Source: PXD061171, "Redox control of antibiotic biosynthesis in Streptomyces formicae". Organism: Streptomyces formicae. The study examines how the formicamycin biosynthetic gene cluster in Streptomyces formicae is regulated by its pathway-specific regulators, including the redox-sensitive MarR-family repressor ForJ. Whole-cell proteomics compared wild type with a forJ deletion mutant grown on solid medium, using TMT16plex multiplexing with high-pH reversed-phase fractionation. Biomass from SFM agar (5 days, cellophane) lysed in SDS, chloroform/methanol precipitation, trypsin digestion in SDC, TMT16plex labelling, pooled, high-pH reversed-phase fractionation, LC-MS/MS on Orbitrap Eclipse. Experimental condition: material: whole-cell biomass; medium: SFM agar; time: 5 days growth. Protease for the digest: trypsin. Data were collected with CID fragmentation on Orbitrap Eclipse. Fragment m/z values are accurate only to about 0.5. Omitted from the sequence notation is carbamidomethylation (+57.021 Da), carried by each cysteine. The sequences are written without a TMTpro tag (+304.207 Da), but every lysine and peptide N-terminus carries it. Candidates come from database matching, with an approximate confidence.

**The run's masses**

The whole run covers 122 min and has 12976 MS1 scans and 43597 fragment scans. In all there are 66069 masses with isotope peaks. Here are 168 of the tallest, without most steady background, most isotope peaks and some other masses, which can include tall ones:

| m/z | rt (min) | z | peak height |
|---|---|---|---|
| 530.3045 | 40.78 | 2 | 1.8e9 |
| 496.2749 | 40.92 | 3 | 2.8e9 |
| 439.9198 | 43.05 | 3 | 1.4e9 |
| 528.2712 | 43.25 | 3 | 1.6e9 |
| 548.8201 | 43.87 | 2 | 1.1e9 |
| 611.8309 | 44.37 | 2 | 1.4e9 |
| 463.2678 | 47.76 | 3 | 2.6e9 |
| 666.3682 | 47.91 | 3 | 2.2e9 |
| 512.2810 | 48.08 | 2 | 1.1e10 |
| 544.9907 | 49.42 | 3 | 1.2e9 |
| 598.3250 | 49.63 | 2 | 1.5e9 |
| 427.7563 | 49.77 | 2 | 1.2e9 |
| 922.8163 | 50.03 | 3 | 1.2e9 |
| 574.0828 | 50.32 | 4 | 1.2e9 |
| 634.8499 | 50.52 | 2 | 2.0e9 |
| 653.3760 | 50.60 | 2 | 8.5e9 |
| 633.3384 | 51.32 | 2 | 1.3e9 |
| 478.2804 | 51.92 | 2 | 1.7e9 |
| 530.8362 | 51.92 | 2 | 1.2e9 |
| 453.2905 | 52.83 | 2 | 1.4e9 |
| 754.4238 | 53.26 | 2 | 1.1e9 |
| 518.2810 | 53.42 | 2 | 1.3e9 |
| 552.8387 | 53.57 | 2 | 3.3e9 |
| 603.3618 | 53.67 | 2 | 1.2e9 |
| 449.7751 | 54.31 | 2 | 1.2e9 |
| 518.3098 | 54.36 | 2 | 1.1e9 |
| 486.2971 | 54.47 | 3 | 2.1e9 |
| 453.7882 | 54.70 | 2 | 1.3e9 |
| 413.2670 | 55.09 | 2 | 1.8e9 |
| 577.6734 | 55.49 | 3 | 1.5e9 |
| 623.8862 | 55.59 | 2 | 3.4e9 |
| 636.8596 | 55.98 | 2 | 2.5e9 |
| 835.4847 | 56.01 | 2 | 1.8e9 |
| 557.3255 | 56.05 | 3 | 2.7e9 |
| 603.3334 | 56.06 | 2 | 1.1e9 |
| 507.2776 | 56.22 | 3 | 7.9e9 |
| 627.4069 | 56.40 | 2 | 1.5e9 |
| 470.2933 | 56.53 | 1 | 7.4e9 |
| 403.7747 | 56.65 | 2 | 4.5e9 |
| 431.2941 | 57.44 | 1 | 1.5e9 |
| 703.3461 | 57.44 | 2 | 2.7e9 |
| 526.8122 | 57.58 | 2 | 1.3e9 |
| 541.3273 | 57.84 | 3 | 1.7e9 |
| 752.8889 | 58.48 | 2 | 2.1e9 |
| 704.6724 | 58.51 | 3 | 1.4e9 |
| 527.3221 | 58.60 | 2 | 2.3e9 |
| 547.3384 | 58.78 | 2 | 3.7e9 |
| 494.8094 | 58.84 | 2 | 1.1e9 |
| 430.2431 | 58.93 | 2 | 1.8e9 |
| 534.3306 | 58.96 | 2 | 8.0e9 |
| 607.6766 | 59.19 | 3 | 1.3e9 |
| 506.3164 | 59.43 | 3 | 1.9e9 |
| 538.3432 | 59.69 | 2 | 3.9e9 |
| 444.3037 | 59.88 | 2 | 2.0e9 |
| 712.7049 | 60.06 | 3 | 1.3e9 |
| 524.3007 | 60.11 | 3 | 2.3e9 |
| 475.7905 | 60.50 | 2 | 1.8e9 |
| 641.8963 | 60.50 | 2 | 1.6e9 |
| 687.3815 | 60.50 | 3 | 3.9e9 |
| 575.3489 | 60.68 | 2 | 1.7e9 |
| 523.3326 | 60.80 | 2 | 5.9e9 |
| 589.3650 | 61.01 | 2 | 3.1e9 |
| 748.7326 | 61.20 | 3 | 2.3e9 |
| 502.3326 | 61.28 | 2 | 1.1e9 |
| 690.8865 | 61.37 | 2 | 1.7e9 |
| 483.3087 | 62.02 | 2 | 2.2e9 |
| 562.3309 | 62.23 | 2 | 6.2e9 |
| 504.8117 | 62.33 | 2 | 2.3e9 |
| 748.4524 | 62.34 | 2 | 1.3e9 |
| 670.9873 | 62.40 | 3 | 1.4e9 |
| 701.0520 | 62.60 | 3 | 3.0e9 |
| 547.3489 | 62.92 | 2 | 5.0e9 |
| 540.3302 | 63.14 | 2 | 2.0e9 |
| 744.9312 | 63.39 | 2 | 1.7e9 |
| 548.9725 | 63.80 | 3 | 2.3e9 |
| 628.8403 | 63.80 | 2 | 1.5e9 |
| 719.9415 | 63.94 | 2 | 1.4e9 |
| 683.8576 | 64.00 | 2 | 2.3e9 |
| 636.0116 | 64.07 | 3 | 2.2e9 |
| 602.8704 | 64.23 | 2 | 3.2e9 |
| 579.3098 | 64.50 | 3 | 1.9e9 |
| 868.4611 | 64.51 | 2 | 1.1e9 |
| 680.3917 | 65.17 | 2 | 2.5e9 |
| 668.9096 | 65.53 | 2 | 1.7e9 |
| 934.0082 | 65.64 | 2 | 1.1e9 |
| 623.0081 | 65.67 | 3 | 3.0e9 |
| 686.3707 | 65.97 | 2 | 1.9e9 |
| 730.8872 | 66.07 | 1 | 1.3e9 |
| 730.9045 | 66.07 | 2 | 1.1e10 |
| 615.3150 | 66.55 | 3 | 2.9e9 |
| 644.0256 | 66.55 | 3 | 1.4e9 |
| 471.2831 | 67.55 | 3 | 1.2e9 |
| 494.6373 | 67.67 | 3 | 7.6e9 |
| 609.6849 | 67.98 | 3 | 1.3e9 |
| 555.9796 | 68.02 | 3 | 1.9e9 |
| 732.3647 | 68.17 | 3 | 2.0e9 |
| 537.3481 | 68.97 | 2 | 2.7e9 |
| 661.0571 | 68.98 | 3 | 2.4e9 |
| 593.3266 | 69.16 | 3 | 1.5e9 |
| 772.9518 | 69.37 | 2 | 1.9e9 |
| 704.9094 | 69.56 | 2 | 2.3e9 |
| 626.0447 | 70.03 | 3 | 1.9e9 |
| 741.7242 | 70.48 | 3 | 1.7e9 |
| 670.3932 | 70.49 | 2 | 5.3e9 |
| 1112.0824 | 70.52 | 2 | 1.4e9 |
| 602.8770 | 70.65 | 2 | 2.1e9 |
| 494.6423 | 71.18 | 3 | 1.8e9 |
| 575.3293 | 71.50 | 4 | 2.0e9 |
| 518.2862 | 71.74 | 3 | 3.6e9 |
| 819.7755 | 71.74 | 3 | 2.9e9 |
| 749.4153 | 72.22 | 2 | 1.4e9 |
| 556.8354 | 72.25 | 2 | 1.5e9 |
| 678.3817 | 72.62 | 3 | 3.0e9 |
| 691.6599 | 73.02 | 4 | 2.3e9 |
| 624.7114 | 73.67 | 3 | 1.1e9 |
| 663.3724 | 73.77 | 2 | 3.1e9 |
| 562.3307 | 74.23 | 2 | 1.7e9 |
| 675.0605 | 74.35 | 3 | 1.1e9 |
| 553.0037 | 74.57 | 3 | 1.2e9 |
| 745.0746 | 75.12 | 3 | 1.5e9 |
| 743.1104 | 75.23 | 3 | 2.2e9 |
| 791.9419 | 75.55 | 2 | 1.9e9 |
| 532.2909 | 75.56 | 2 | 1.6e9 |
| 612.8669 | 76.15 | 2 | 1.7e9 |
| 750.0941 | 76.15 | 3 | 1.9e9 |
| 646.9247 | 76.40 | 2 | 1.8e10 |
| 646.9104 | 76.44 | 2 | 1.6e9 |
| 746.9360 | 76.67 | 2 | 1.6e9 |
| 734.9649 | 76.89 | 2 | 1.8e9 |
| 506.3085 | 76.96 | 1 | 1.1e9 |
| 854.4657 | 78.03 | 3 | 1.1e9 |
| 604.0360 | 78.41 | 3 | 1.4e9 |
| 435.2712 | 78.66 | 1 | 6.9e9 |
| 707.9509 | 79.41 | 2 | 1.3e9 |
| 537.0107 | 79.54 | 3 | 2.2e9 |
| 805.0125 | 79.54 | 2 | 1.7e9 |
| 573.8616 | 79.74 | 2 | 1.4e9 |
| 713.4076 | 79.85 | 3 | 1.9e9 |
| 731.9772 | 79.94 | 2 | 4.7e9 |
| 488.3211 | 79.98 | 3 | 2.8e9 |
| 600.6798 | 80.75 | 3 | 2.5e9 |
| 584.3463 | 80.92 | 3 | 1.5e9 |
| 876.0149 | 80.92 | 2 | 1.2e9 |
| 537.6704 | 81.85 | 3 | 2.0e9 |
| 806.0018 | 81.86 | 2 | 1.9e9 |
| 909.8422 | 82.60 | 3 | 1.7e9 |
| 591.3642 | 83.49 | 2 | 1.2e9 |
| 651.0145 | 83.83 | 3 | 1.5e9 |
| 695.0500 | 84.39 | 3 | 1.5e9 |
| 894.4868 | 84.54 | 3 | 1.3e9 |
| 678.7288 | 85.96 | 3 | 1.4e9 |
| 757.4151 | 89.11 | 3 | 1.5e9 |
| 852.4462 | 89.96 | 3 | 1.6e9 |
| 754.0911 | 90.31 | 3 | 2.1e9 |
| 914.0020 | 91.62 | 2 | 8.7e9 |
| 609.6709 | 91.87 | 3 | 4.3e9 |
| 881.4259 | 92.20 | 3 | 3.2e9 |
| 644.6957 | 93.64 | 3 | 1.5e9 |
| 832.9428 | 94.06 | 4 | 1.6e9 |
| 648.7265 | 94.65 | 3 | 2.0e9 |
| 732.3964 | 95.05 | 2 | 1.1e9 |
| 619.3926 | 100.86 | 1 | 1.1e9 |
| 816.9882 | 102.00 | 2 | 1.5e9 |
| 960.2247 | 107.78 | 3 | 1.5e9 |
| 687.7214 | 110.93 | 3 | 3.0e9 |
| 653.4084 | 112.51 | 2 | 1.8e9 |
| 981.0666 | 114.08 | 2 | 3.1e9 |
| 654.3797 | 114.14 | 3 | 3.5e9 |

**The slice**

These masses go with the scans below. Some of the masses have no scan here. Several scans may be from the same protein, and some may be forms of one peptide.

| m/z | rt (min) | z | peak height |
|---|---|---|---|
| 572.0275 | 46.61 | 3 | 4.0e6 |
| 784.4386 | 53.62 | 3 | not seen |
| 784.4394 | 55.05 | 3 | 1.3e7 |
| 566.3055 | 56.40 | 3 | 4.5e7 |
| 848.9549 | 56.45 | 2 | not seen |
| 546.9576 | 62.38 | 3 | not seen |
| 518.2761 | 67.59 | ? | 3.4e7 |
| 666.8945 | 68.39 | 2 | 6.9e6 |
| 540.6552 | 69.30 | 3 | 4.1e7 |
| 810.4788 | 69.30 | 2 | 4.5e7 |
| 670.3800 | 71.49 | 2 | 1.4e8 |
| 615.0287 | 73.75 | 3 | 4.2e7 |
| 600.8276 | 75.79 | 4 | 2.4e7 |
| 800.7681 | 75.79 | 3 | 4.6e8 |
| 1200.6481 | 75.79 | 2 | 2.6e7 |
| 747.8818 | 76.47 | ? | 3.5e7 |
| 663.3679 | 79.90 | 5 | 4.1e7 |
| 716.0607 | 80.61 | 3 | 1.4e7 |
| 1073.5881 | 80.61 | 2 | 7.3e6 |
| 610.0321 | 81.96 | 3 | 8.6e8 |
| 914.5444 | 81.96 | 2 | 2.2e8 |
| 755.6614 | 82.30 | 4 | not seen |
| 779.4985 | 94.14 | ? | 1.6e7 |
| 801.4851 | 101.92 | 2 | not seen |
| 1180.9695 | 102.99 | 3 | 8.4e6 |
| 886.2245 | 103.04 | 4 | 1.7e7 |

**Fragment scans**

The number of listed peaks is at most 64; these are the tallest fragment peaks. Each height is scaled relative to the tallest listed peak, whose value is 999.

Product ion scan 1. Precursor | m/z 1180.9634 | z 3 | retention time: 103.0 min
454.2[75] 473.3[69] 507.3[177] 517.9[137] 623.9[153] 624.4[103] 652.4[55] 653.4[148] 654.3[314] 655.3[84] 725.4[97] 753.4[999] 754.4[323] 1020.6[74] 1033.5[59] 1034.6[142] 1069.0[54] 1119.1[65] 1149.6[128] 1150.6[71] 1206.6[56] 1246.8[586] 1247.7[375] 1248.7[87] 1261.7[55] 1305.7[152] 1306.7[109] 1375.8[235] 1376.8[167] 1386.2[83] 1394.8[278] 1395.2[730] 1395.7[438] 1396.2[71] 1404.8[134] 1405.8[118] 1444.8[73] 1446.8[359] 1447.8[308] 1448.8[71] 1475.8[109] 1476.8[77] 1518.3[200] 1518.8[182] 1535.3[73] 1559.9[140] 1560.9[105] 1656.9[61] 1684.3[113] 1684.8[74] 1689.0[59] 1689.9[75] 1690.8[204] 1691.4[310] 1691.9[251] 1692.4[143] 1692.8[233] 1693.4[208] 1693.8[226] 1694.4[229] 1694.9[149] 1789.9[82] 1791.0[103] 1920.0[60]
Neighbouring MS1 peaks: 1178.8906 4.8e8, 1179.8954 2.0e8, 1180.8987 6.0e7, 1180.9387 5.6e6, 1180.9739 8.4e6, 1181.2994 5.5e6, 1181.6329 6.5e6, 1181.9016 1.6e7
Ions assigned: y5+ at 473.3 | y7+ at 1034.6 | y7++ at 517.9 | y9+ at 1246.8 | y9++ at 623.9 | y10+ at 1375.8 | y11+ at 1446.8 | y12+ at 1559.9 | y13+ at 1689.0 | y14+ at 1789.9 | y16++ at 1033.5 | y17++ at 1069.0 | y24++ at 1395.2 | y25++ at 1444.8 | y26++ at 1518.3 | b2+ at 507.3 | b3+ at 654.3 | b4+ at 753.4 | b6++ at 454.2 | b7+ at 1020.6 | b9+ at 1206.6 | b10+ at 1305.7 | b10++ at 653.4 | b11+ at 1404.8 | b12+ at 1475.8 | b27++ at 1684.3 | a4+ at 725.4 | y8+ or b8+ at 1149.6 | b3+ isotope at 655.3 | b4+ isotope at 754.4 | y9+ isotope at 1247.7 | b10+ isotope at 1306.7 | y10+ isotope at 1376.8 | b11+ isotope at 1405.8 | y11+ isotope at 1447.8 | b12+ isotope at 1476.8 | y12+ isotope at 1560.9 | y13+ isotope at 1689.9 | y14+ isotope at 1791.0
Candidate peptides:
1. SDFVPGLEGVVAFETEIAEPDKEGGALR, 99%

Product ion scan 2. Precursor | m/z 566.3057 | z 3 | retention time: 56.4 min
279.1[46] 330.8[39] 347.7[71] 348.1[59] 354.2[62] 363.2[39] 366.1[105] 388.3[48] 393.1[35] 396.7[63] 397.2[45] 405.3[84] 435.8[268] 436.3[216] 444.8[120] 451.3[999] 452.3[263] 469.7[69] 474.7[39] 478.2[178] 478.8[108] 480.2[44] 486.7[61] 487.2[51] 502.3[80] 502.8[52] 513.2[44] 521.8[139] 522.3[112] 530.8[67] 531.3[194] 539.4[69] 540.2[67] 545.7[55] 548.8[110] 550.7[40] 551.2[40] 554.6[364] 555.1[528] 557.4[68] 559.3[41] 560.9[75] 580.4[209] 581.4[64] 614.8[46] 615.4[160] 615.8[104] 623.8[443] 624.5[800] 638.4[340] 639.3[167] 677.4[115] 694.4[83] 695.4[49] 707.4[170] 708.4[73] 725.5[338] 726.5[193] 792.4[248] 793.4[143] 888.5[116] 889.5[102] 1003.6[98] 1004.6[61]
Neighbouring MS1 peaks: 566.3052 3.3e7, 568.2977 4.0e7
Ions assigned: y1+ at 451.3 | y2+ at 580.4 | y3+ at 694.4 | y3++ at 347.7 | y4++ at 405.3 | y5++ at 486.7 | b2+ at 539.4 | b3+ at 638.4 | b4+ at 725.5 | b4++ at 363.2 | b5+ at 888.5 | b5++ at 444.8 | b6+ at 1003.6 | b6++ at 502.3 | b7++ at 559.3 | b8++ at 623.8 | y3-NH3+ at 677.4 | y4-NH3+ at 792.4 | b4-H2O+ at 707.4 | b5-H2O++ at 435.8 | b8-H2O++ at 614.8 | y1+ isotope at 452.3 | y2+ isotope at 581.4 | b3+ isotope at 639.3 | y3+ isotope at 695.4 | b4-H2O+ isotope at 708.4 | b4+ isotope at 726.5 | y4-NH3+ isotope at 793.4 | b6+ isotope at 1004.6
Candidate peptides:
1. AYVSYDNEK, 99%

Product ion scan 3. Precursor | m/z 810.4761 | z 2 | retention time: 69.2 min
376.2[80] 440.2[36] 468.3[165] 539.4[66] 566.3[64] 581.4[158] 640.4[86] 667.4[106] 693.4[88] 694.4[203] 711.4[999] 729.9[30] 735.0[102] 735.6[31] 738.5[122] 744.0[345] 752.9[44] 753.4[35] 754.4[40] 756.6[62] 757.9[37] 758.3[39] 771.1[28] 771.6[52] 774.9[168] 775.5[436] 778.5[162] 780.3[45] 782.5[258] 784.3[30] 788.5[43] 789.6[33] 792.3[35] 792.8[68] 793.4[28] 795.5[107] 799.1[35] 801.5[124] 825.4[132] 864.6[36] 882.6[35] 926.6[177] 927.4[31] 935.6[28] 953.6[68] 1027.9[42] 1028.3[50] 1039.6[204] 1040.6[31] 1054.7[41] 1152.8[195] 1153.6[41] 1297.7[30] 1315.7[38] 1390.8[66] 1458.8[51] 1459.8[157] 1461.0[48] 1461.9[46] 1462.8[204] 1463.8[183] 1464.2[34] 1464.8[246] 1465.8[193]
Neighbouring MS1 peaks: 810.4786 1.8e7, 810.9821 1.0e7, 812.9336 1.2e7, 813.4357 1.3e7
Ions assigned: y2+ at 566.3 | y3+ at 667.4 | y4+ at 738.5 | y5+ at 825.4 | y6+ at 926.6 | y7+ at 1039.6 | y8+ at 1152.8 | b1+ at 468.3 | b2+ at 581.4 | b3+ at 694.4 | b4+ at 795.5 | b5+ at 882.6 | b6+ at 953.6 | b7+ at 1054.7 | b8++ at 744.0 | b5-H2O+ at 864.6 | b6-H2O+ at 935.6 | a1+ at 440.2 | p-H2O++ at 801.5 | y6+ isotope at 927.4 | y7+ isotope at 1040.6 | y8+ isotope at 1153.6
Candidate peptides:
1. YILTSATKD, 99%

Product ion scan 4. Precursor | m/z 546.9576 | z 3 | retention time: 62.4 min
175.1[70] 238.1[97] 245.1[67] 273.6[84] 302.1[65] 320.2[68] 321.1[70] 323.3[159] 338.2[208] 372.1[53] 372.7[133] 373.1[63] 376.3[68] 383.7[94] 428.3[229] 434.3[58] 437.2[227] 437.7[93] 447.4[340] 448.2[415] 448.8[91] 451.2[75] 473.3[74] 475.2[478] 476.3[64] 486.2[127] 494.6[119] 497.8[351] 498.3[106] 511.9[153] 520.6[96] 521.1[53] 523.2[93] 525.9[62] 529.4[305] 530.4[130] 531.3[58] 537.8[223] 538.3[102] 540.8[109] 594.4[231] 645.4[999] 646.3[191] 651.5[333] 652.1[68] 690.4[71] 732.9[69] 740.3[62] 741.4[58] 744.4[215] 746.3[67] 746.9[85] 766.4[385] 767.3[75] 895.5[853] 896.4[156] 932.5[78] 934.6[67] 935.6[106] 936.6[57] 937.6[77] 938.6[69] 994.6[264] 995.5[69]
Ions assigned: y1+ at 175.1 | y2+ at 338.2 | y3+ at 475.2 | y3++ at 238.1 | y4++ at 273.6 | y5+ at 645.4 | y5++ at 323.3 | y6+ at 744.4 | y6++ at 372.7 | y7++ at 437.2 | y8++ at 494.6 | y9++ at 523.2 | b1+ at 376.3 | b2+ at 447.4 | b3+ at 594.4 | b5+ at 766.4 | b6+ at 895.5 | b6++ at 448.2 | b7+ at 994.6 | b7++ at 497.8 | b11++ at 732.9 | y2-H2O+ at 320.2 | y2-NH3+ at 321.1 | y7-H2O++ at 428.3 | b8-H2O++ at 538.3 | b10++ or b4+ at 651.5 | y3+ isotope at 476.3 | y5+ isotope at 646.3 | b5+ isotope at 767.3 | b6+ isotope at 896.4 | b7+ isotope at 995.5
Candidate peptides:
1. AAFGDEVVAHYR, 99%

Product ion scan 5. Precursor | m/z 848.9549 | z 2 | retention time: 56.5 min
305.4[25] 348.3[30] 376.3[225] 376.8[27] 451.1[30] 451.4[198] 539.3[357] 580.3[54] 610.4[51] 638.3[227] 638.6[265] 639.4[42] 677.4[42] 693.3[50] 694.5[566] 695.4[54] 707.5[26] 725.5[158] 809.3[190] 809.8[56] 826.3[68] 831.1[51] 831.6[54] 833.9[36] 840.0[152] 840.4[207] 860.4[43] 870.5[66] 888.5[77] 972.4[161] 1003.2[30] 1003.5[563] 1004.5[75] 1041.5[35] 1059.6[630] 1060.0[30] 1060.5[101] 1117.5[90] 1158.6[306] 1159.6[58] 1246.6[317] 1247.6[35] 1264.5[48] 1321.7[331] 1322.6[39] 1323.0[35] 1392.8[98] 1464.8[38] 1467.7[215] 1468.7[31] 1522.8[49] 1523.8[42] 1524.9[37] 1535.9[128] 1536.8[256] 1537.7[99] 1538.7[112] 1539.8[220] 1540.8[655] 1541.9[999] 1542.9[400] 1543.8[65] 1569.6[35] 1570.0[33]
Same neutral mass as scan 2, at another charge and at about the same time. Shared peaks include that scan's b2+, b3+, b4+, b5+, b6+, y1+ and y3+.
Ions assigned: y1+ at 451.4 | y3+ at 694.5 | y4+ at 809.3 | y5+ at 972.4 | y6+ at 1059.6 | y7+ at 1158.6 | y8+ at 1321.7 | b1+ at 376.3 | b2+ at 539.3 | b3+ at 638.6 | b4+ at 725.5 | b5+ at 888.5 | b6+ at 1003.5 | b7+ at 1117.5 | b8+ at 1246.6 | y3-NH3+ at 677.4 | y6-H2O+ at 1041.5 | b4-H2O+ at 707.5 | b5-H2O+ at 870.5 | a1+ at 348.3 | a3+ at 610.4 | a5+ at 860.4 | p-H2O++ at 840.0 | b3+ isotope at 639.4 | y3+ isotope at 695.4 | b6+ isotope at 1004.5 | y7+ isotope at 1159.6 | b8+ isotope at 1247.6 | y8+ isotope at 1322.6
Candidate peptides:
1. AYVSYDNEK, 99%

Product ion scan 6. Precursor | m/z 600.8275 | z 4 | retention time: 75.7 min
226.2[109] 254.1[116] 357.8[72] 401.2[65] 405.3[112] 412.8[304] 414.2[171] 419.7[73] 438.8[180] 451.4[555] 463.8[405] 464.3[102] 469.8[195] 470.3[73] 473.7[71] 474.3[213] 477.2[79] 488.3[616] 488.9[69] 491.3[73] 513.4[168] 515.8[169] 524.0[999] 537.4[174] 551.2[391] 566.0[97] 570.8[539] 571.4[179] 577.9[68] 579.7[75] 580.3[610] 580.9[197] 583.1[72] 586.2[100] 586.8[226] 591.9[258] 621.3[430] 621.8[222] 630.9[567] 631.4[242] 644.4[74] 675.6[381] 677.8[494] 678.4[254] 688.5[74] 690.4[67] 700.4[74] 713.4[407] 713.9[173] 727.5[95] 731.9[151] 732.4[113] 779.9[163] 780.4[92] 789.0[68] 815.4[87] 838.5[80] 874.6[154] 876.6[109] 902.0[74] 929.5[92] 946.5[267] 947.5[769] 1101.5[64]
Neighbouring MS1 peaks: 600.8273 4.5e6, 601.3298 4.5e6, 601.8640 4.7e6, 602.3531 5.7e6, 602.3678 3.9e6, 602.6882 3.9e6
Ions assigned: y1+ at 451.4 | y1++ at 226.2 | y3+ at 727.5 | y4++ at 412.8 | y5++ at 469.8 | y6++ at 513.4 | y7++ at 570.8 | y8++ at 621.3 | y9++ at 677.8 | y10++ at 713.4 | b2+ at 491.3 | b4+ at 675.6 | b7+ at 876.6 | b9++ at 524.0 | b11++ at 630.9 | b12++ at 688.5 | b13++ at 731.9 | b14++ at 789.0 | b16++ at 902.0 | b14-H2O++ at 779.9 | b10++ or y2-H2O+ at 580.3
Candidate peptides:
1. ADLASGGVALTDSNPEFK, 99%

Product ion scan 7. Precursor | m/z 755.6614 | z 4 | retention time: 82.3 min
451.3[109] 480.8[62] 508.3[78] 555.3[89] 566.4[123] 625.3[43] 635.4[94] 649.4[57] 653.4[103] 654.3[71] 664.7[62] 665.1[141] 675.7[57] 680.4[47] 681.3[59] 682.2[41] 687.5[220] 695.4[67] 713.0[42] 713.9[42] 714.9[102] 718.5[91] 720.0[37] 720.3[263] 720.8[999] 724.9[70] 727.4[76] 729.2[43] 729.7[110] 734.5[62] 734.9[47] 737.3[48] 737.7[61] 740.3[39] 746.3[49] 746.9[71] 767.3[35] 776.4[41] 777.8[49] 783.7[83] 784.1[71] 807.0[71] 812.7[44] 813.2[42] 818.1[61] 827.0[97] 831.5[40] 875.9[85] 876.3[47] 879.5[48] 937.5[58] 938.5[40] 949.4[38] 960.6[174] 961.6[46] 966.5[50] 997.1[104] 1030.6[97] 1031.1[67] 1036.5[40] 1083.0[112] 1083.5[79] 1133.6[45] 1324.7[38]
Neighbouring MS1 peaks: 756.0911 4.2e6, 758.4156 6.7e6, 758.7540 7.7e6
Ions assigned: y1+ at 451.3 | y2+ at 566.4 | y3+ at 653.4 | y13++ at 875.9 | y16++ at 1030.6 | y16+++ at 687.5 | b5+ at 718.5 | b6+ at 831.5 | b7+ at 960.6 | b18++ at 1083.0 | y11-H2O++ at 720.8 | y3-H2O+ or b10++ at 635.4 | b7+ isotope at 961.6
Candidate peptides:
1. VADGALEPLVYEQAHGPLTTSDK, 99%

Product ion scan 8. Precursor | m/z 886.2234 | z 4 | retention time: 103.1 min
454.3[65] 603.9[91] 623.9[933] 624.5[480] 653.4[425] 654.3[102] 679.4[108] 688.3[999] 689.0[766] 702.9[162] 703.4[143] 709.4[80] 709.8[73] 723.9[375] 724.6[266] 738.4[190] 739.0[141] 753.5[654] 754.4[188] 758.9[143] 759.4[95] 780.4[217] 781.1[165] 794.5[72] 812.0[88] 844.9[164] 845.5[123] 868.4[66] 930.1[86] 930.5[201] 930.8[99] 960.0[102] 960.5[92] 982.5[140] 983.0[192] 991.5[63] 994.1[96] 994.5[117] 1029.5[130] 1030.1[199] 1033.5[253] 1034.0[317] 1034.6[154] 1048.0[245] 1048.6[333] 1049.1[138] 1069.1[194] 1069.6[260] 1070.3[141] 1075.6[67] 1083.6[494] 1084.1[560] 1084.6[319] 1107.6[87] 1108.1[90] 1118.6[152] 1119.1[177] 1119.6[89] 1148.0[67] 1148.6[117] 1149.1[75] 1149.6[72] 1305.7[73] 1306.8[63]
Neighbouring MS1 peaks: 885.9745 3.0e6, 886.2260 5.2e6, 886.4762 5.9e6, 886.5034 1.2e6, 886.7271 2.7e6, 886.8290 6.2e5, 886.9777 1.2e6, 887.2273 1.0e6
Ions assigned: y9++ at 623.9 | y10++ at 688.3 | y11++ at 723.9 | y12++ at 780.4 | y13++ at 844.9 | y15++ at 960.0 | y16++ at 1033.5 | y17++ at 1069.1 | y18++ at 1119.1 | y24+++ at 930.5 | b4+ at 753.5 | b6++ at 454.3 | b10+ at 1305.7 | b10++ at 653.4 | b16++ at 991.5 | b17++ at 1048.0 | b18++ at 1083.6 | b19++ at 1148.6 | b16-H2O++ at 982.5 | b4+ isotope at 754.4 | b10+ isotope at 1306.8
Candidate peptides:
1. SDFVPGLEGVVAFETEIAEPDKEGGALR via the M+1 peak, 90%

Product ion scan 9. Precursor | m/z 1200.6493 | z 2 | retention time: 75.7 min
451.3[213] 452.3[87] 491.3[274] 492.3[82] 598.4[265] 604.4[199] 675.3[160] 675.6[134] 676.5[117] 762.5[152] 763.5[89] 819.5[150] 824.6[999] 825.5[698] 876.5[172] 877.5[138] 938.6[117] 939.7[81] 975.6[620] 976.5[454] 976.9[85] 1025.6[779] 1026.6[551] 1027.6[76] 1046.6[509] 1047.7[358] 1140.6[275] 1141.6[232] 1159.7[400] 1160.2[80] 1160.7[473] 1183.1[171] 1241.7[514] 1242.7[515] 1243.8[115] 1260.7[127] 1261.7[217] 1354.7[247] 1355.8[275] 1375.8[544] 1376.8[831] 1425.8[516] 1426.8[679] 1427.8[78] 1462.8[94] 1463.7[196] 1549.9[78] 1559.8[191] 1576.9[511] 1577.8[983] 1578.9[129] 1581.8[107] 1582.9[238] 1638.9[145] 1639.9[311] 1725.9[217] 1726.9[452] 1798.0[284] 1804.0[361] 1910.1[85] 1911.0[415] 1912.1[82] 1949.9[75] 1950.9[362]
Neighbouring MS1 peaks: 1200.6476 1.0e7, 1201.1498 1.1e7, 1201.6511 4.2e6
Same neutral mass as scan 6, at another charge and at about the same time. The peaks in common include scan 6's b2+, b4+, b7+ and y1+.
Ions assigned: y1+ at 451.3 | y2+ at 598.4 | y4+ at 824.6 | y5+ at 938.6 | y6+ at 1025.6 | y7+ at 1140.6 | y8+ at 1241.7 | y9+ at 1354.7 | y10+ at 1425.8 | y12+ at 1581.8 | y13+ at 1638.9 | y14+ at 1725.9 | y16+ at 1910.1 | b2+ at 491.3 | b3+ at 604.4 | b4+ at 675.6 | b5+ at 762.5 | b6+ at 819.5 | b7+ at 876.5 | b8+ at 975.6 | b9+ at 1046.6 | b10+ at 1159.7 | b11+ at 1260.7 | b12+ at 1375.8 | b13+ at 1462.8 | b14+ at 1576.9 | b17+ at 1949.9 | b11-H2O+ at 1242.7 | b14-NH3+ at 1559.8 | y1+ isotope at 452.3 | b2+ isotope at 492.3 | b5+ isotope at 763.5 | y5+ isotope at 939.7 | b8+ isotope at 976.5 | y6+ isotope at 1026.6 | b9+ isotope at 1047.7 | y7+ isotope at 1141.6 | b11-H2O+ isotope at 1243.8
Candidate peptides:
1. ADLASGGVALTDSNPEFK, 99%

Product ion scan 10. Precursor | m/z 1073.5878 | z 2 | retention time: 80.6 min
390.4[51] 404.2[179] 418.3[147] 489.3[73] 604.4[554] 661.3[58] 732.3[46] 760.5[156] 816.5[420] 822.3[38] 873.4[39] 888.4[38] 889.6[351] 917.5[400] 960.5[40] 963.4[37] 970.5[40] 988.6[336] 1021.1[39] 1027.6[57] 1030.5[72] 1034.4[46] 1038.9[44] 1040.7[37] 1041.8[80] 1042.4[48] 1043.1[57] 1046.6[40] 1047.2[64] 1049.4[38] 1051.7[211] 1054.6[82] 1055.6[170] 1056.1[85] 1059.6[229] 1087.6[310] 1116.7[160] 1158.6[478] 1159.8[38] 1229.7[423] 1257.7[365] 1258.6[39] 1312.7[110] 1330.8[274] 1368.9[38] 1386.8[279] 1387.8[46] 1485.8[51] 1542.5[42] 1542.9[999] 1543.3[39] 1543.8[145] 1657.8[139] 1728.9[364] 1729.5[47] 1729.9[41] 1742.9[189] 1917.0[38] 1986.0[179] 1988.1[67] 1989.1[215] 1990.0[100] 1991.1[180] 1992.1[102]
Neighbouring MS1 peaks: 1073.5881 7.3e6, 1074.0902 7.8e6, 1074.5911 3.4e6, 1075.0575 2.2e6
Ions assigned: y4+ at 404.2 | y8+ at 816.5 | y9+ at 917.5 | y10+ at 1030.5 | y11+ at 1087.6 | y12+ at 1158.6 | y13+ at 1257.7 | y14+ at 1386.8 | y15+ at 1485.8 | y16+ at 1542.9 | y17+ at 1657.8 | y18+ at 1728.9 | b1+ at 418.3 | b2+ at 489.3 | b3+ at 604.4 | b4+ at 661.3 | b5+ at 760.5 | b6+ at 889.6 | b7+ at 988.6 | b8+ at 1059.6 | b9+ at 1116.7 | b10+ at 1229.7 | b11+ at 1330.8 | b15+ at 1742.9 | y14-H2O+ at 1368.9 | b7-H2O+ at 970.5 | b11-H2O+ at 1312.7 | a1+ at 390.4 | a7+ at 960.5 | y13+ isotope at 1258.6 | y14+ isotope at 1387.8
Candidate peptides:
1. IADGVEVAGITPSLDAASR, 99%

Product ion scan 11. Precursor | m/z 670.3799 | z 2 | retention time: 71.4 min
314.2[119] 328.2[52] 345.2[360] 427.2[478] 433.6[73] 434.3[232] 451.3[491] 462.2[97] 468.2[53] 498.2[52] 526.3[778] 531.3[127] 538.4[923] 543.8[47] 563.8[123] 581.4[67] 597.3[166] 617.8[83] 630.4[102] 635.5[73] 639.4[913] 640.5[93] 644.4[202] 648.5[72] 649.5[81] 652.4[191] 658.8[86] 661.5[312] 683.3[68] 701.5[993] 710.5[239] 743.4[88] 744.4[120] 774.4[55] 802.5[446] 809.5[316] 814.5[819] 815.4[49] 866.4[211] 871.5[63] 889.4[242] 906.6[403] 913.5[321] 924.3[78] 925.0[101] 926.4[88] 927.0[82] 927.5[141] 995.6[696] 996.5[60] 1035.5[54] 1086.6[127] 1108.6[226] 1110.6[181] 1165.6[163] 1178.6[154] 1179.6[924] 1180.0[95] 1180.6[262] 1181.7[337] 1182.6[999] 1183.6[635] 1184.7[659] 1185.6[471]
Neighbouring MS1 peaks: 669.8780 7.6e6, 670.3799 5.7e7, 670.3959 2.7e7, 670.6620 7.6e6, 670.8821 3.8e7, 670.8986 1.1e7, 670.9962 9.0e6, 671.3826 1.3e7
Ions assigned: y3+ at 345.2 | y5+ at 531.3 | y6+ at 630.4 | y7+ at 743.4 | y8+ at 906.6 | b1+ at 434.3 | b2+ at 597.3 | b3+ at 710.5 | b4+ at 809.5 | b5+ at 866.4 | b6+ at 995.6 | b7+ at 1108.6 | b8+ at 1165.6 | y3-NH3+ at 328.2 | p-H2O++ at 661.5 | b6+ isotope at 996.5
Candidate peptides:
1. EYLVGELGR, 99%

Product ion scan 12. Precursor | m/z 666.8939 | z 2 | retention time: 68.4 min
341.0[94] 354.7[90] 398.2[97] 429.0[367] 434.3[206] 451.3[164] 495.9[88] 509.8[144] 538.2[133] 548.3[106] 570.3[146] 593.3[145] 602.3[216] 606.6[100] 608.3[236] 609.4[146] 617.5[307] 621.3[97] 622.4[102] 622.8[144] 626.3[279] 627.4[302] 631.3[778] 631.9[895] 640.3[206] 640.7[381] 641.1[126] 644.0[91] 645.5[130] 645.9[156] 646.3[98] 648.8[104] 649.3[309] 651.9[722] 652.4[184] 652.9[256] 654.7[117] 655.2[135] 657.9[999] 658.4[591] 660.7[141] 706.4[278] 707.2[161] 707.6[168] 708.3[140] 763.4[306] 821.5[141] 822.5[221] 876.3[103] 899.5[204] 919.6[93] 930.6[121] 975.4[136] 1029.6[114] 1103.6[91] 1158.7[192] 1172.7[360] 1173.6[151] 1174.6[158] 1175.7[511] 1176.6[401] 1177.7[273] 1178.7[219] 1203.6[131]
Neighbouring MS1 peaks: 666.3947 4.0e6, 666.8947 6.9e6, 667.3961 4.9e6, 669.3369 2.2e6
Ions assigned: y5+ at 602.3 | y8+ at 899.5 | b1+ at 434.3 | b6+ at 930.6 | b7+ at 1029.6 | b8+ at 1158.7 | p-H2O++ at 657.9
Candidate peptides:
1. ELLAQAVER, 90%

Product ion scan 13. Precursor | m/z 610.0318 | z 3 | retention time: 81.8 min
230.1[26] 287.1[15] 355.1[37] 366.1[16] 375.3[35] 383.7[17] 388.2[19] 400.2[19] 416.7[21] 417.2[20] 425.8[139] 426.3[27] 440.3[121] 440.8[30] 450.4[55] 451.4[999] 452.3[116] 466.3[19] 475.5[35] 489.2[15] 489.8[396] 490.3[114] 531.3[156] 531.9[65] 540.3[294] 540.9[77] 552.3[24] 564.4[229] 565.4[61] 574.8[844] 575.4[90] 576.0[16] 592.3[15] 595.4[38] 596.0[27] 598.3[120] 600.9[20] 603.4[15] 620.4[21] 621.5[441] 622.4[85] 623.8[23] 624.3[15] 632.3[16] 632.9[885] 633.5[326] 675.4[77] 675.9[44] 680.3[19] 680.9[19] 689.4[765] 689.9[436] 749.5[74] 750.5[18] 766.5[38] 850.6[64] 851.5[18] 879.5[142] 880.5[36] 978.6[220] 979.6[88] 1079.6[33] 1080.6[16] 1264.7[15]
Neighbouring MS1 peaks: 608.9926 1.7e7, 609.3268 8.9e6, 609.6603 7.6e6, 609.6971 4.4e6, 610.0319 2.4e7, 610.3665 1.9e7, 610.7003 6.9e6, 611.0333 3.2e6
Ions assigned: y1+ at 451.4 | y2+ at 564.4 | y3+ at 621.5 | y4+ at 749.5 | y4++ at 375.3 | y5+ at 850.6 | y5++ at 425.8 | y6++ at 475.5 | b4+ at 766.5 | b5+ at 879.5 | b5++ at 440.3 | b6+ at 978.6 | b6++ at 489.8 | b7+ at 1079.6 | b7++ at 540.3 | b9+ at 1264.7 | b9++ at 632.9 | b10++ at 689.4 | b7-H2O++ at 531.3 | b8-H2O++ at 595.4 | b9-H2O++ at 623.8 | a2+ at 552.3 | y1+ isotope at 452.3 | y2+ isotope at 565.4 | y3+ isotope at 622.4 | y4+ isotope at 750.5 | y5+ isotope at 851.5 | b5+ isotope at 880.5 | b6+ isotope at 979.6 | b7+ isotope at 1080.6
Candidate peptides:
1. QFDALVTQGIK, 99%

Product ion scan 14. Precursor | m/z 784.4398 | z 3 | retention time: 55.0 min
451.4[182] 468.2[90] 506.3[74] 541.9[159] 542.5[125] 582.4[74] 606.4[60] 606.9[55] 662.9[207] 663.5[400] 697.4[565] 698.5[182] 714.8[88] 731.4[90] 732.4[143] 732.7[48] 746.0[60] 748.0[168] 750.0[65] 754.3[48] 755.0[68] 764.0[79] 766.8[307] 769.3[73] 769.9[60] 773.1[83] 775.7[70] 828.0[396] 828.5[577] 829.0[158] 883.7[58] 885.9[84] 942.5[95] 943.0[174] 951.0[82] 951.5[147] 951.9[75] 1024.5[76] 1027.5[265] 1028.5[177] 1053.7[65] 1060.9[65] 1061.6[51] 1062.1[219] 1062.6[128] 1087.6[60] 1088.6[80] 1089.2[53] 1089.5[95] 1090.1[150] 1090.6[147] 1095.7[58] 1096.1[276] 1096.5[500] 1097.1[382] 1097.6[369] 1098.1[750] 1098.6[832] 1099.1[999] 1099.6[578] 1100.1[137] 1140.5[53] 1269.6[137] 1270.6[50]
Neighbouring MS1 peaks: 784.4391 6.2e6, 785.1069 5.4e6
Ions assigned: y1+ at 451.4 | y2+ at 883.7 | y4++ at 541.9 | y5++ at 606.4 | y6++ at 662.9 | y10++ at 828.5 | y11++ at 885.9 | b1+ at 468.2 | b2+ at 582.4 | b3+ at 697.4 | b7+ at 1027.5 | b8+ at 1140.5 | b9+ at 1269.6 | b12++ at 951.5 | b3+ isotope at 698.5 | b7+ isotope at 1028.5 | b9+ isotope at 1270.6
Candidate peptides:
1. YNN(+0.98)ASGDIEAQKK, 95%

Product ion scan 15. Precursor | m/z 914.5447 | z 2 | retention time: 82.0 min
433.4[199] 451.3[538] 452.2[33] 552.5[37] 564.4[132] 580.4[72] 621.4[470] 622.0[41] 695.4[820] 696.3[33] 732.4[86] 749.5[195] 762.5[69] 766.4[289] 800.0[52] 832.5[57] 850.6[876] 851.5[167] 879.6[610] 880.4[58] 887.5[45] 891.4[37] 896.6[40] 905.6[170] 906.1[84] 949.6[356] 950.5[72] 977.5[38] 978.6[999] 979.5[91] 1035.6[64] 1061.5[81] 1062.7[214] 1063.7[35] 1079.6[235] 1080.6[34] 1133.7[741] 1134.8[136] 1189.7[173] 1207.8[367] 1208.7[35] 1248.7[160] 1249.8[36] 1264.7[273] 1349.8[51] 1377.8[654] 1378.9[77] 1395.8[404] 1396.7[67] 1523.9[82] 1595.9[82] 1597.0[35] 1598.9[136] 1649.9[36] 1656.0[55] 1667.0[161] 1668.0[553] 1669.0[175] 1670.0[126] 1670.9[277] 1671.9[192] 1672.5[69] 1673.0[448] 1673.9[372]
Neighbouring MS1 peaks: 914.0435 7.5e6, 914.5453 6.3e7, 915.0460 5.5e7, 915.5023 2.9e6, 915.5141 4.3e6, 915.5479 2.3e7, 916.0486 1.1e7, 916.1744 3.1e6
Same neutral mass as scan 13, in a different charge state and at about the same time. Recurring here: scan 13's b6+, b7+, b9+, y1+, y2+, y3+, y4+ and y5+.
Ions assigned: y1+ at 451.3 | y2+ at 564.4 | y3+ at 621.4 | y4+ at 749.5 | y5+ at 850.6 | y6+ at 949.6 | y7+ at 1062.7 | y8+ at 1133.7 | y9+ at 1248.7 | y10+ at 1395.8 | b2+ at 580.4 | b3+ at 695.4 | b4+ at 766.4 | b5+ at 879.6 | b6+ at 978.6 | b7+ at 1079.6 | b8+ at 1207.8 | b9+ at 1264.7 | b10+ at 1377.8 | y4-NH3+ at 732.4 | y5-H2O+ at 832.5 | b7-H2O+ at 1061.5 | b8-H2O+ at 1189.7 | a2+ at 552.5 | a10+ at 1349.8 | b1+ or y1-H2O+ at 433.4 | p-H2O++ at 905.6 | y1+ isotope at 452.2 | b3+ isotope at 696.3 | y5+ isotope at 851.5 | b5+ isotope at 880.4 | b6+ isotope at 979.5 | y7+ isotope at 1063.7 | b7+ isotope at 1080.6 | y8+ isotope at 1134.8 | b8+ isotope at 1208.7 | y9+ isotope at 1249.8 | y10+ isotope at 1396.7
Candidate peptides:
1. QFDALVTQGIK, 99%

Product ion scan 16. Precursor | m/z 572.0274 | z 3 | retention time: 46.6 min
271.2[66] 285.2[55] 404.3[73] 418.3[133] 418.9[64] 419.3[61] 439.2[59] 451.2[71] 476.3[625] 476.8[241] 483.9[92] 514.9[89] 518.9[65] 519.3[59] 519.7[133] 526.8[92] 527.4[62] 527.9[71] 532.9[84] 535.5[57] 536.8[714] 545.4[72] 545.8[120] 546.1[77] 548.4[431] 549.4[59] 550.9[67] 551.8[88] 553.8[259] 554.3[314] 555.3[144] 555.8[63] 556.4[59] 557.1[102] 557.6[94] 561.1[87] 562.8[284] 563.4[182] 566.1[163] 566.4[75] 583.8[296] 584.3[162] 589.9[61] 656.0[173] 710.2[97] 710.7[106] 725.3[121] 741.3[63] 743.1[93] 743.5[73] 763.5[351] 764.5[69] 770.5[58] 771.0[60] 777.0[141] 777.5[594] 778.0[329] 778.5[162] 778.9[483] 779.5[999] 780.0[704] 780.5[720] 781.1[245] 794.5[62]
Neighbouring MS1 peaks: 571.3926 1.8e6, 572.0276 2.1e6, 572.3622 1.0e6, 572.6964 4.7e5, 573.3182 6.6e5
Ions assigned: y1+ at 451.2 | y2+ at 548.4 | y4+ at 763.5 | y6++ at 656.0 | b1+ at 404.3 | b3++ at 476.3 | b4++ at 526.8 | b5++ at 583.8 | p-H2O+++ at 566.1 | y2+ isotope at 549.4 | y4+ isotope at 764.5
Candidate peptides:
1. VKDTNPK, 98%

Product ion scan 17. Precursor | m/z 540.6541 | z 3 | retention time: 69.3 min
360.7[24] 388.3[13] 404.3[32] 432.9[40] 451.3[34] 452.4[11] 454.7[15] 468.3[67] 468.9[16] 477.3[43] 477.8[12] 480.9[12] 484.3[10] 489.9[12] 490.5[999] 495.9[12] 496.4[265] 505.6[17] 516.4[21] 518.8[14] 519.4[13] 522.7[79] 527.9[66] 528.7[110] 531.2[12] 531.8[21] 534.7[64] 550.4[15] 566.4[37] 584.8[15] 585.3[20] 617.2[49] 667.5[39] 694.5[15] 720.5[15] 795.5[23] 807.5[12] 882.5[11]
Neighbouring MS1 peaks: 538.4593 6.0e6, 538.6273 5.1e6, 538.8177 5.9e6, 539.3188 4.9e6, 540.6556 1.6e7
Same neutral mass as scan 3, in a different charge state and at about the same time. Recurring here: that scan's b1+, b4+, y2+ and y3+.
Ions assigned: y2+ at 566.4 | y3+ at 667.5 | b1+ at 468.3 | b4+ at 795.5 | b6++ at 477.3 | b7++ at 527.9 | y5-H2O++ at 404.3 | b5-H2O++ at 432.9 | p-H2O+++ at 534.7
Candidate peptides:
1. YILTSATKD, 90%

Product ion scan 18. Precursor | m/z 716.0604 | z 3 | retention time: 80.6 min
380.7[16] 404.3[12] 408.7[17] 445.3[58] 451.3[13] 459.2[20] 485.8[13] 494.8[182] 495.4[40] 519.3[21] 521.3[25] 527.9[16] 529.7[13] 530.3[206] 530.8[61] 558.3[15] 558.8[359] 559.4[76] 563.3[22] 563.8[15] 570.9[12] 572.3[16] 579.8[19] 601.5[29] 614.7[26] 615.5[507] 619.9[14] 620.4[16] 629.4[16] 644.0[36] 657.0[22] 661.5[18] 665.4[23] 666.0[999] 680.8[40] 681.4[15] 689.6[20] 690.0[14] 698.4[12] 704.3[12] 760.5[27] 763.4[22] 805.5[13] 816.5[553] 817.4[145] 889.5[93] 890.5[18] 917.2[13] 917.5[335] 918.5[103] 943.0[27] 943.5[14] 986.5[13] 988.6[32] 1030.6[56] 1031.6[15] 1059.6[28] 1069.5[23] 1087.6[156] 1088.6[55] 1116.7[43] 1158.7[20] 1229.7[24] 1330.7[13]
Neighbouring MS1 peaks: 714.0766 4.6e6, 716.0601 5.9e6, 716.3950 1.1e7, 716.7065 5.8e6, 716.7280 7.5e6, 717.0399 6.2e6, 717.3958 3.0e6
The same neutral mass as scan 10, at another charge and at about the same time. Shared peaks include that scan's b8+, b9+, b10+, y8+, y9+, y10+, y11+ and y12+.
Ions assigned: y5+ at 519.3 | y8+ at 816.5 | y9+ at 917.5 | y10+ at 1030.6 | y11+ at 1087.6 | y12+ at 1158.7 | b5+ at 760.5 | b6+ at 889.5 | b7+ at 988.6 | b7++ at 494.8 | b8+ at 1059.6 | b8++ at 530.3 | b9+ at 1116.7 | b9++ at 558.8 | b10+ at 1229.7 | b10++ at 615.5 | b11++ at 666.0 | b17++ at 943.0 | b11-H2O++ at 657.0 | y8+ isotope at 817.4 | b6+ isotope at 890.5 | y9+ isotope at 918.5 | y10+ isotope at 1031.6 | y11+ isotope at 1088.6
Candidate peptides:
1. IADGVEVAGITPSLDAASR, 99%

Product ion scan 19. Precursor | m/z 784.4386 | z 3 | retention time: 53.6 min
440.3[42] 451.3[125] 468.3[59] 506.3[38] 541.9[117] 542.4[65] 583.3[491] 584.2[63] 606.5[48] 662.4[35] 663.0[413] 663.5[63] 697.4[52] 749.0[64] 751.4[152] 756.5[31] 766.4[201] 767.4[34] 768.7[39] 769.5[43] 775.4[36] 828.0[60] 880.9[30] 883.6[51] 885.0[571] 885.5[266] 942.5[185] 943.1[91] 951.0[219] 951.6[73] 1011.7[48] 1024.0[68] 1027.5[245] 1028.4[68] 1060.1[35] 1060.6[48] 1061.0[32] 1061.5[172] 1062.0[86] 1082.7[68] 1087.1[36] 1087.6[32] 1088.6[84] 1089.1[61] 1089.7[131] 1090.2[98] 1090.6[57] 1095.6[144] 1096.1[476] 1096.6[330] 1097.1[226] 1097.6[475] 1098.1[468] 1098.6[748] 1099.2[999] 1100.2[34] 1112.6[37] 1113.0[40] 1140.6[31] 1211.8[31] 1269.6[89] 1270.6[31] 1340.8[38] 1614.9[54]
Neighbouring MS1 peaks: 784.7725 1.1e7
The same precursor as scan 14. A modification may sit on another residue here, which would move the fragments between the two sites. Recurring here: scan 14's b9+, b12++, y1+, y2+, y4++, y5++, y6++ and y10++.
Ions assigned: y1+ at 451.3 | y2+ at 883.6 | y3+ at 1011.7 | y4+ at 1082.7 | y4++ at 541.9 | y5+ at 1211.8 | y5++ at 606.5 | y6++ at 663.0 | y8++ at 749.0 | y10++ at 828.0 | y11++ at 885.0 | b1+ at 468.3 | b2+ at 583.3 | b3+ at 697.4 | b7+ at 1027.5 | b8+ at 1140.6 | b9+ at 1269.6 | b10+ at 1340.8 | b12++ at 951.0 | b4-NH3+ at 751.4 | a1+ at 440.3 | b2+ isotope at 584.2 | b7+ isotope at 1028.4 | b9+ isotope at 1270.6
Candidate peptides:
1. YN(+0.98)NASGDIEAQKK, 90%
2. YNN(+0.98)ASGDIEAQKK, 10%
The peaks do not settle the modification site.

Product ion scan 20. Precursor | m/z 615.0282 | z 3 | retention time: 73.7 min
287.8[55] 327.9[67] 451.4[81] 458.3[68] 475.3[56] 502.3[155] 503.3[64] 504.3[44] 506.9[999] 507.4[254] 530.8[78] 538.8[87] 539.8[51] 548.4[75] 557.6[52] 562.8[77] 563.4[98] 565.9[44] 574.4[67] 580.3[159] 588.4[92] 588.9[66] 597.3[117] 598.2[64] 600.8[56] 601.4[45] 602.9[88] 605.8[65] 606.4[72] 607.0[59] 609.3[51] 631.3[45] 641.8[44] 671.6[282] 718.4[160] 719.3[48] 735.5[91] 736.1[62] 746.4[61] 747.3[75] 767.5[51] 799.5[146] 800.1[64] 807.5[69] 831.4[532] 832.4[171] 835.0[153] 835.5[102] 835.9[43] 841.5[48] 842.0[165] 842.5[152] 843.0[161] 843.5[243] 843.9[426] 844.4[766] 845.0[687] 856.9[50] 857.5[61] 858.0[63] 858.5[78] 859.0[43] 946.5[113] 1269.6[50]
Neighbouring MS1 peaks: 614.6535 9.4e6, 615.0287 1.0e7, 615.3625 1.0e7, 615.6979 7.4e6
Ions assigned: y4+ at 502.3 | y5+ at 631.3 | y6+ at 718.4 | y7+ at 831.4 | y8+ at 946.5 | y11+ at 1269.6 | b2+ at 574.4 | b2++ at 287.8 | b6++ at 506.9 | b7++ at 563.4 | b10++ at 735.5 | b11++ at 799.5 | b12++ at 835.0 | b9++ or b3+ at 671.6 | y4+ isotope at 503.3 | y6+ isotope at 719.3 | y7+ isotope at 832.4
Candidate peptides:
1. LRPLLDISEQQAR, 99%

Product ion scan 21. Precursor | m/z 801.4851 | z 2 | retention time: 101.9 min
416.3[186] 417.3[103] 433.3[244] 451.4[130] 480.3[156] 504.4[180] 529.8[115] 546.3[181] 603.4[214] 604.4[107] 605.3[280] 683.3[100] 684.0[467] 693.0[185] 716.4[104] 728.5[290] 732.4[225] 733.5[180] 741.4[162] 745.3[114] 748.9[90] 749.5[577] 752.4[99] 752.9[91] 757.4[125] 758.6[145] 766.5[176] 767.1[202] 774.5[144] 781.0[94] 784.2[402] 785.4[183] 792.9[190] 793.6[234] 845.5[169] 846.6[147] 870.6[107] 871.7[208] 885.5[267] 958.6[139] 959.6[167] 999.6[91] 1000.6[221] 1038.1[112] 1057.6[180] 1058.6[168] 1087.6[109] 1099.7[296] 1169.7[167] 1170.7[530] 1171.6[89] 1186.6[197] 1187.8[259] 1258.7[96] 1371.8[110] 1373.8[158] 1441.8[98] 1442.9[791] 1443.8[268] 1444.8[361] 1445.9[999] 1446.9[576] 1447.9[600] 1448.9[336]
Ions assigned: y4+ at 416.3 | y7+ at 757.4 | y8+ at 870.6 | y9+ at 999.6 | y11+ at 1169.7 | b1+ at 433.3 | b2+ at 504.4 | b3+ at 603.4 | b4+ at 732.4 | b5+ at 845.5 | b6+ at 958.6 | b7+ at 1057.6 | b8+ at 1186.6 | b3+ isotope at 604.4
Candidate peptides:
1. QAVELLVEAIGR, 90%

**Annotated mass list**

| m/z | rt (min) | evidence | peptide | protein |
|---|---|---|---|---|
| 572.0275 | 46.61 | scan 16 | VKDTNPK | Nucleoside ABC transporter, periplasmic nucleoside-binding protein (A0A291QET9) |
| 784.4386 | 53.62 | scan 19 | YN(+0.98)NASGDIEAQKK (site uncertain) | L-arabinose-binding periplasmic protein AraF (A0A291QHL6) |
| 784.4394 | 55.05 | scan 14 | YNN(+0.98)ASGDIEAQKK | L-arabinose-binding periplasmic protein AraF (A0A291QHL6) |
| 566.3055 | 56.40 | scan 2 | AYVSYDNEK | L-arabinose-binding periplasmic protein AraF (A0A291QHL6) |
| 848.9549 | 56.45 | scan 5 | AYVSYDNEK | L-arabinose-binding periplasmic protein AraF (A0A291QHL6) |
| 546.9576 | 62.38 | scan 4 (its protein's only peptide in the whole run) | AAFGDEVVAHYR | Glutamine synthetase (A0ABY3WNB6) (rests on one peptide) |
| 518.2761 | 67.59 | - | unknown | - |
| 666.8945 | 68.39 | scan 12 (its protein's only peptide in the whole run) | ELLAQAVER | DUF2254 domain-containing protein (A0A291QKB5) (rests on one peptide) |
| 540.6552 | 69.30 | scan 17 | YILTSATKD | Nucleoside ABC transporter, periplasmic nucleoside-binding protein (A0A291QET9) |
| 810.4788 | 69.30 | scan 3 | YILTSATKD | Nucleoside ABC transporter, periplasmic nucleoside-binding protein (A0A291QET9) |
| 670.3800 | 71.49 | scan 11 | EYLVGELGR | site-specific DNA-methyltransferase (adenine-specific) (A0A291QHY2) |
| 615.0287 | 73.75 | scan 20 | LRPLLDISEQQAR | Putative citrate synthase 2 (A0A291QAD6) |
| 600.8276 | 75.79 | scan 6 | ADLASGGVALTDSNPEFK | Nucleoside ABC transporter, periplasmic nucleoside-binding protein (A0A291QET9) |
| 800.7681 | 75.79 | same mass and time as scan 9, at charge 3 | ADLASGGVALTDSNPEFK | Nucleoside ABC transporter, periplasmic nucleoside-binding protein (A0A291QET9) |
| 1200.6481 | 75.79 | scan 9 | ADLASGGVALTDSNPEFK | Nucleoside ABC transporter, periplasmic nucleoside-binding protein (A0A291QET9) |
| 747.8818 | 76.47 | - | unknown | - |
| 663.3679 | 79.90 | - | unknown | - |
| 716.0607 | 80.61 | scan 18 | IADGVEVAGITPSLDAASR | site-specific DNA-methyltransferase (adenine-specific) (A0A291QHY2) |
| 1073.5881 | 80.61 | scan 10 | IADGVEVAGITPSLDAASR | site-specific DNA-methyltransferase (adenine-specific) (A0A291QHY2) |
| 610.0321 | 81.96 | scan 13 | QFDALVTQGIK | L-arabinose-binding periplasmic protein AraF (A0A291QHL6) |
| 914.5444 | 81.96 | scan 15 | QFDALVTQGIK | L-arabinose-binding periplasmic protein AraF (A0A291QHL6) |
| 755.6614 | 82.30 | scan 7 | VADGALEPLVYEQAHGPLTTSDK | site-specific DNA-methyltransferase (adenine-specific) (A0A291QHY2) |
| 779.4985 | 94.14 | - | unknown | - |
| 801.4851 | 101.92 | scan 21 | QAVELLVEAIGR | site-specific DNA-methyltransferase (adenine-specific) (A0A291QHY2) |
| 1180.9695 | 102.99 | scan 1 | SDFVPGLEGVVAFETEIAEPDKEGGALR | Putative citrate synthase 2 (A0A291QAD6) |
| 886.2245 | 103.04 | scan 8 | SDFVPGLEGVVAFETEIAEPDKEGGALR via the M+1 peak | Putative citrate synthase 2 (A0A291QAD6) |

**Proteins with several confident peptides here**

- Scans 1, 8 and 20: 2 peptides of Putative citrate synthase 2 (KY5_3574, A0A291QAD6). These scans cover residues 2-29 and 92-104 of its 366 residues.
- Scans 2, 5, 13, 14, 15 and 19: 3 peptides of L-arabinose-binding periplasmic protein AraF (KY5_6183, A0A291QHL6). These scans cover residues 77-100 and 139-147 of its 365 residues.
- Scans 3, 6, 9, 16 and 17: 3 peptides of Nucleoside ABC transporter, periplasmic nucleoside-binding protein (KY5_5018, A0A291QET9). These scans cover residues 189-195, 274-282 and 306-323 of its 350 residues.
- Scans 7, 10, 11, 18 and 21: 4 peptides of site-specific DNA-methyltransferase (adenine-specific) (KY5_6035, A0A291QHY2). These scans cover residues 275-286, 610-632, 948-956 and 1045-1063 of its 1407 residues.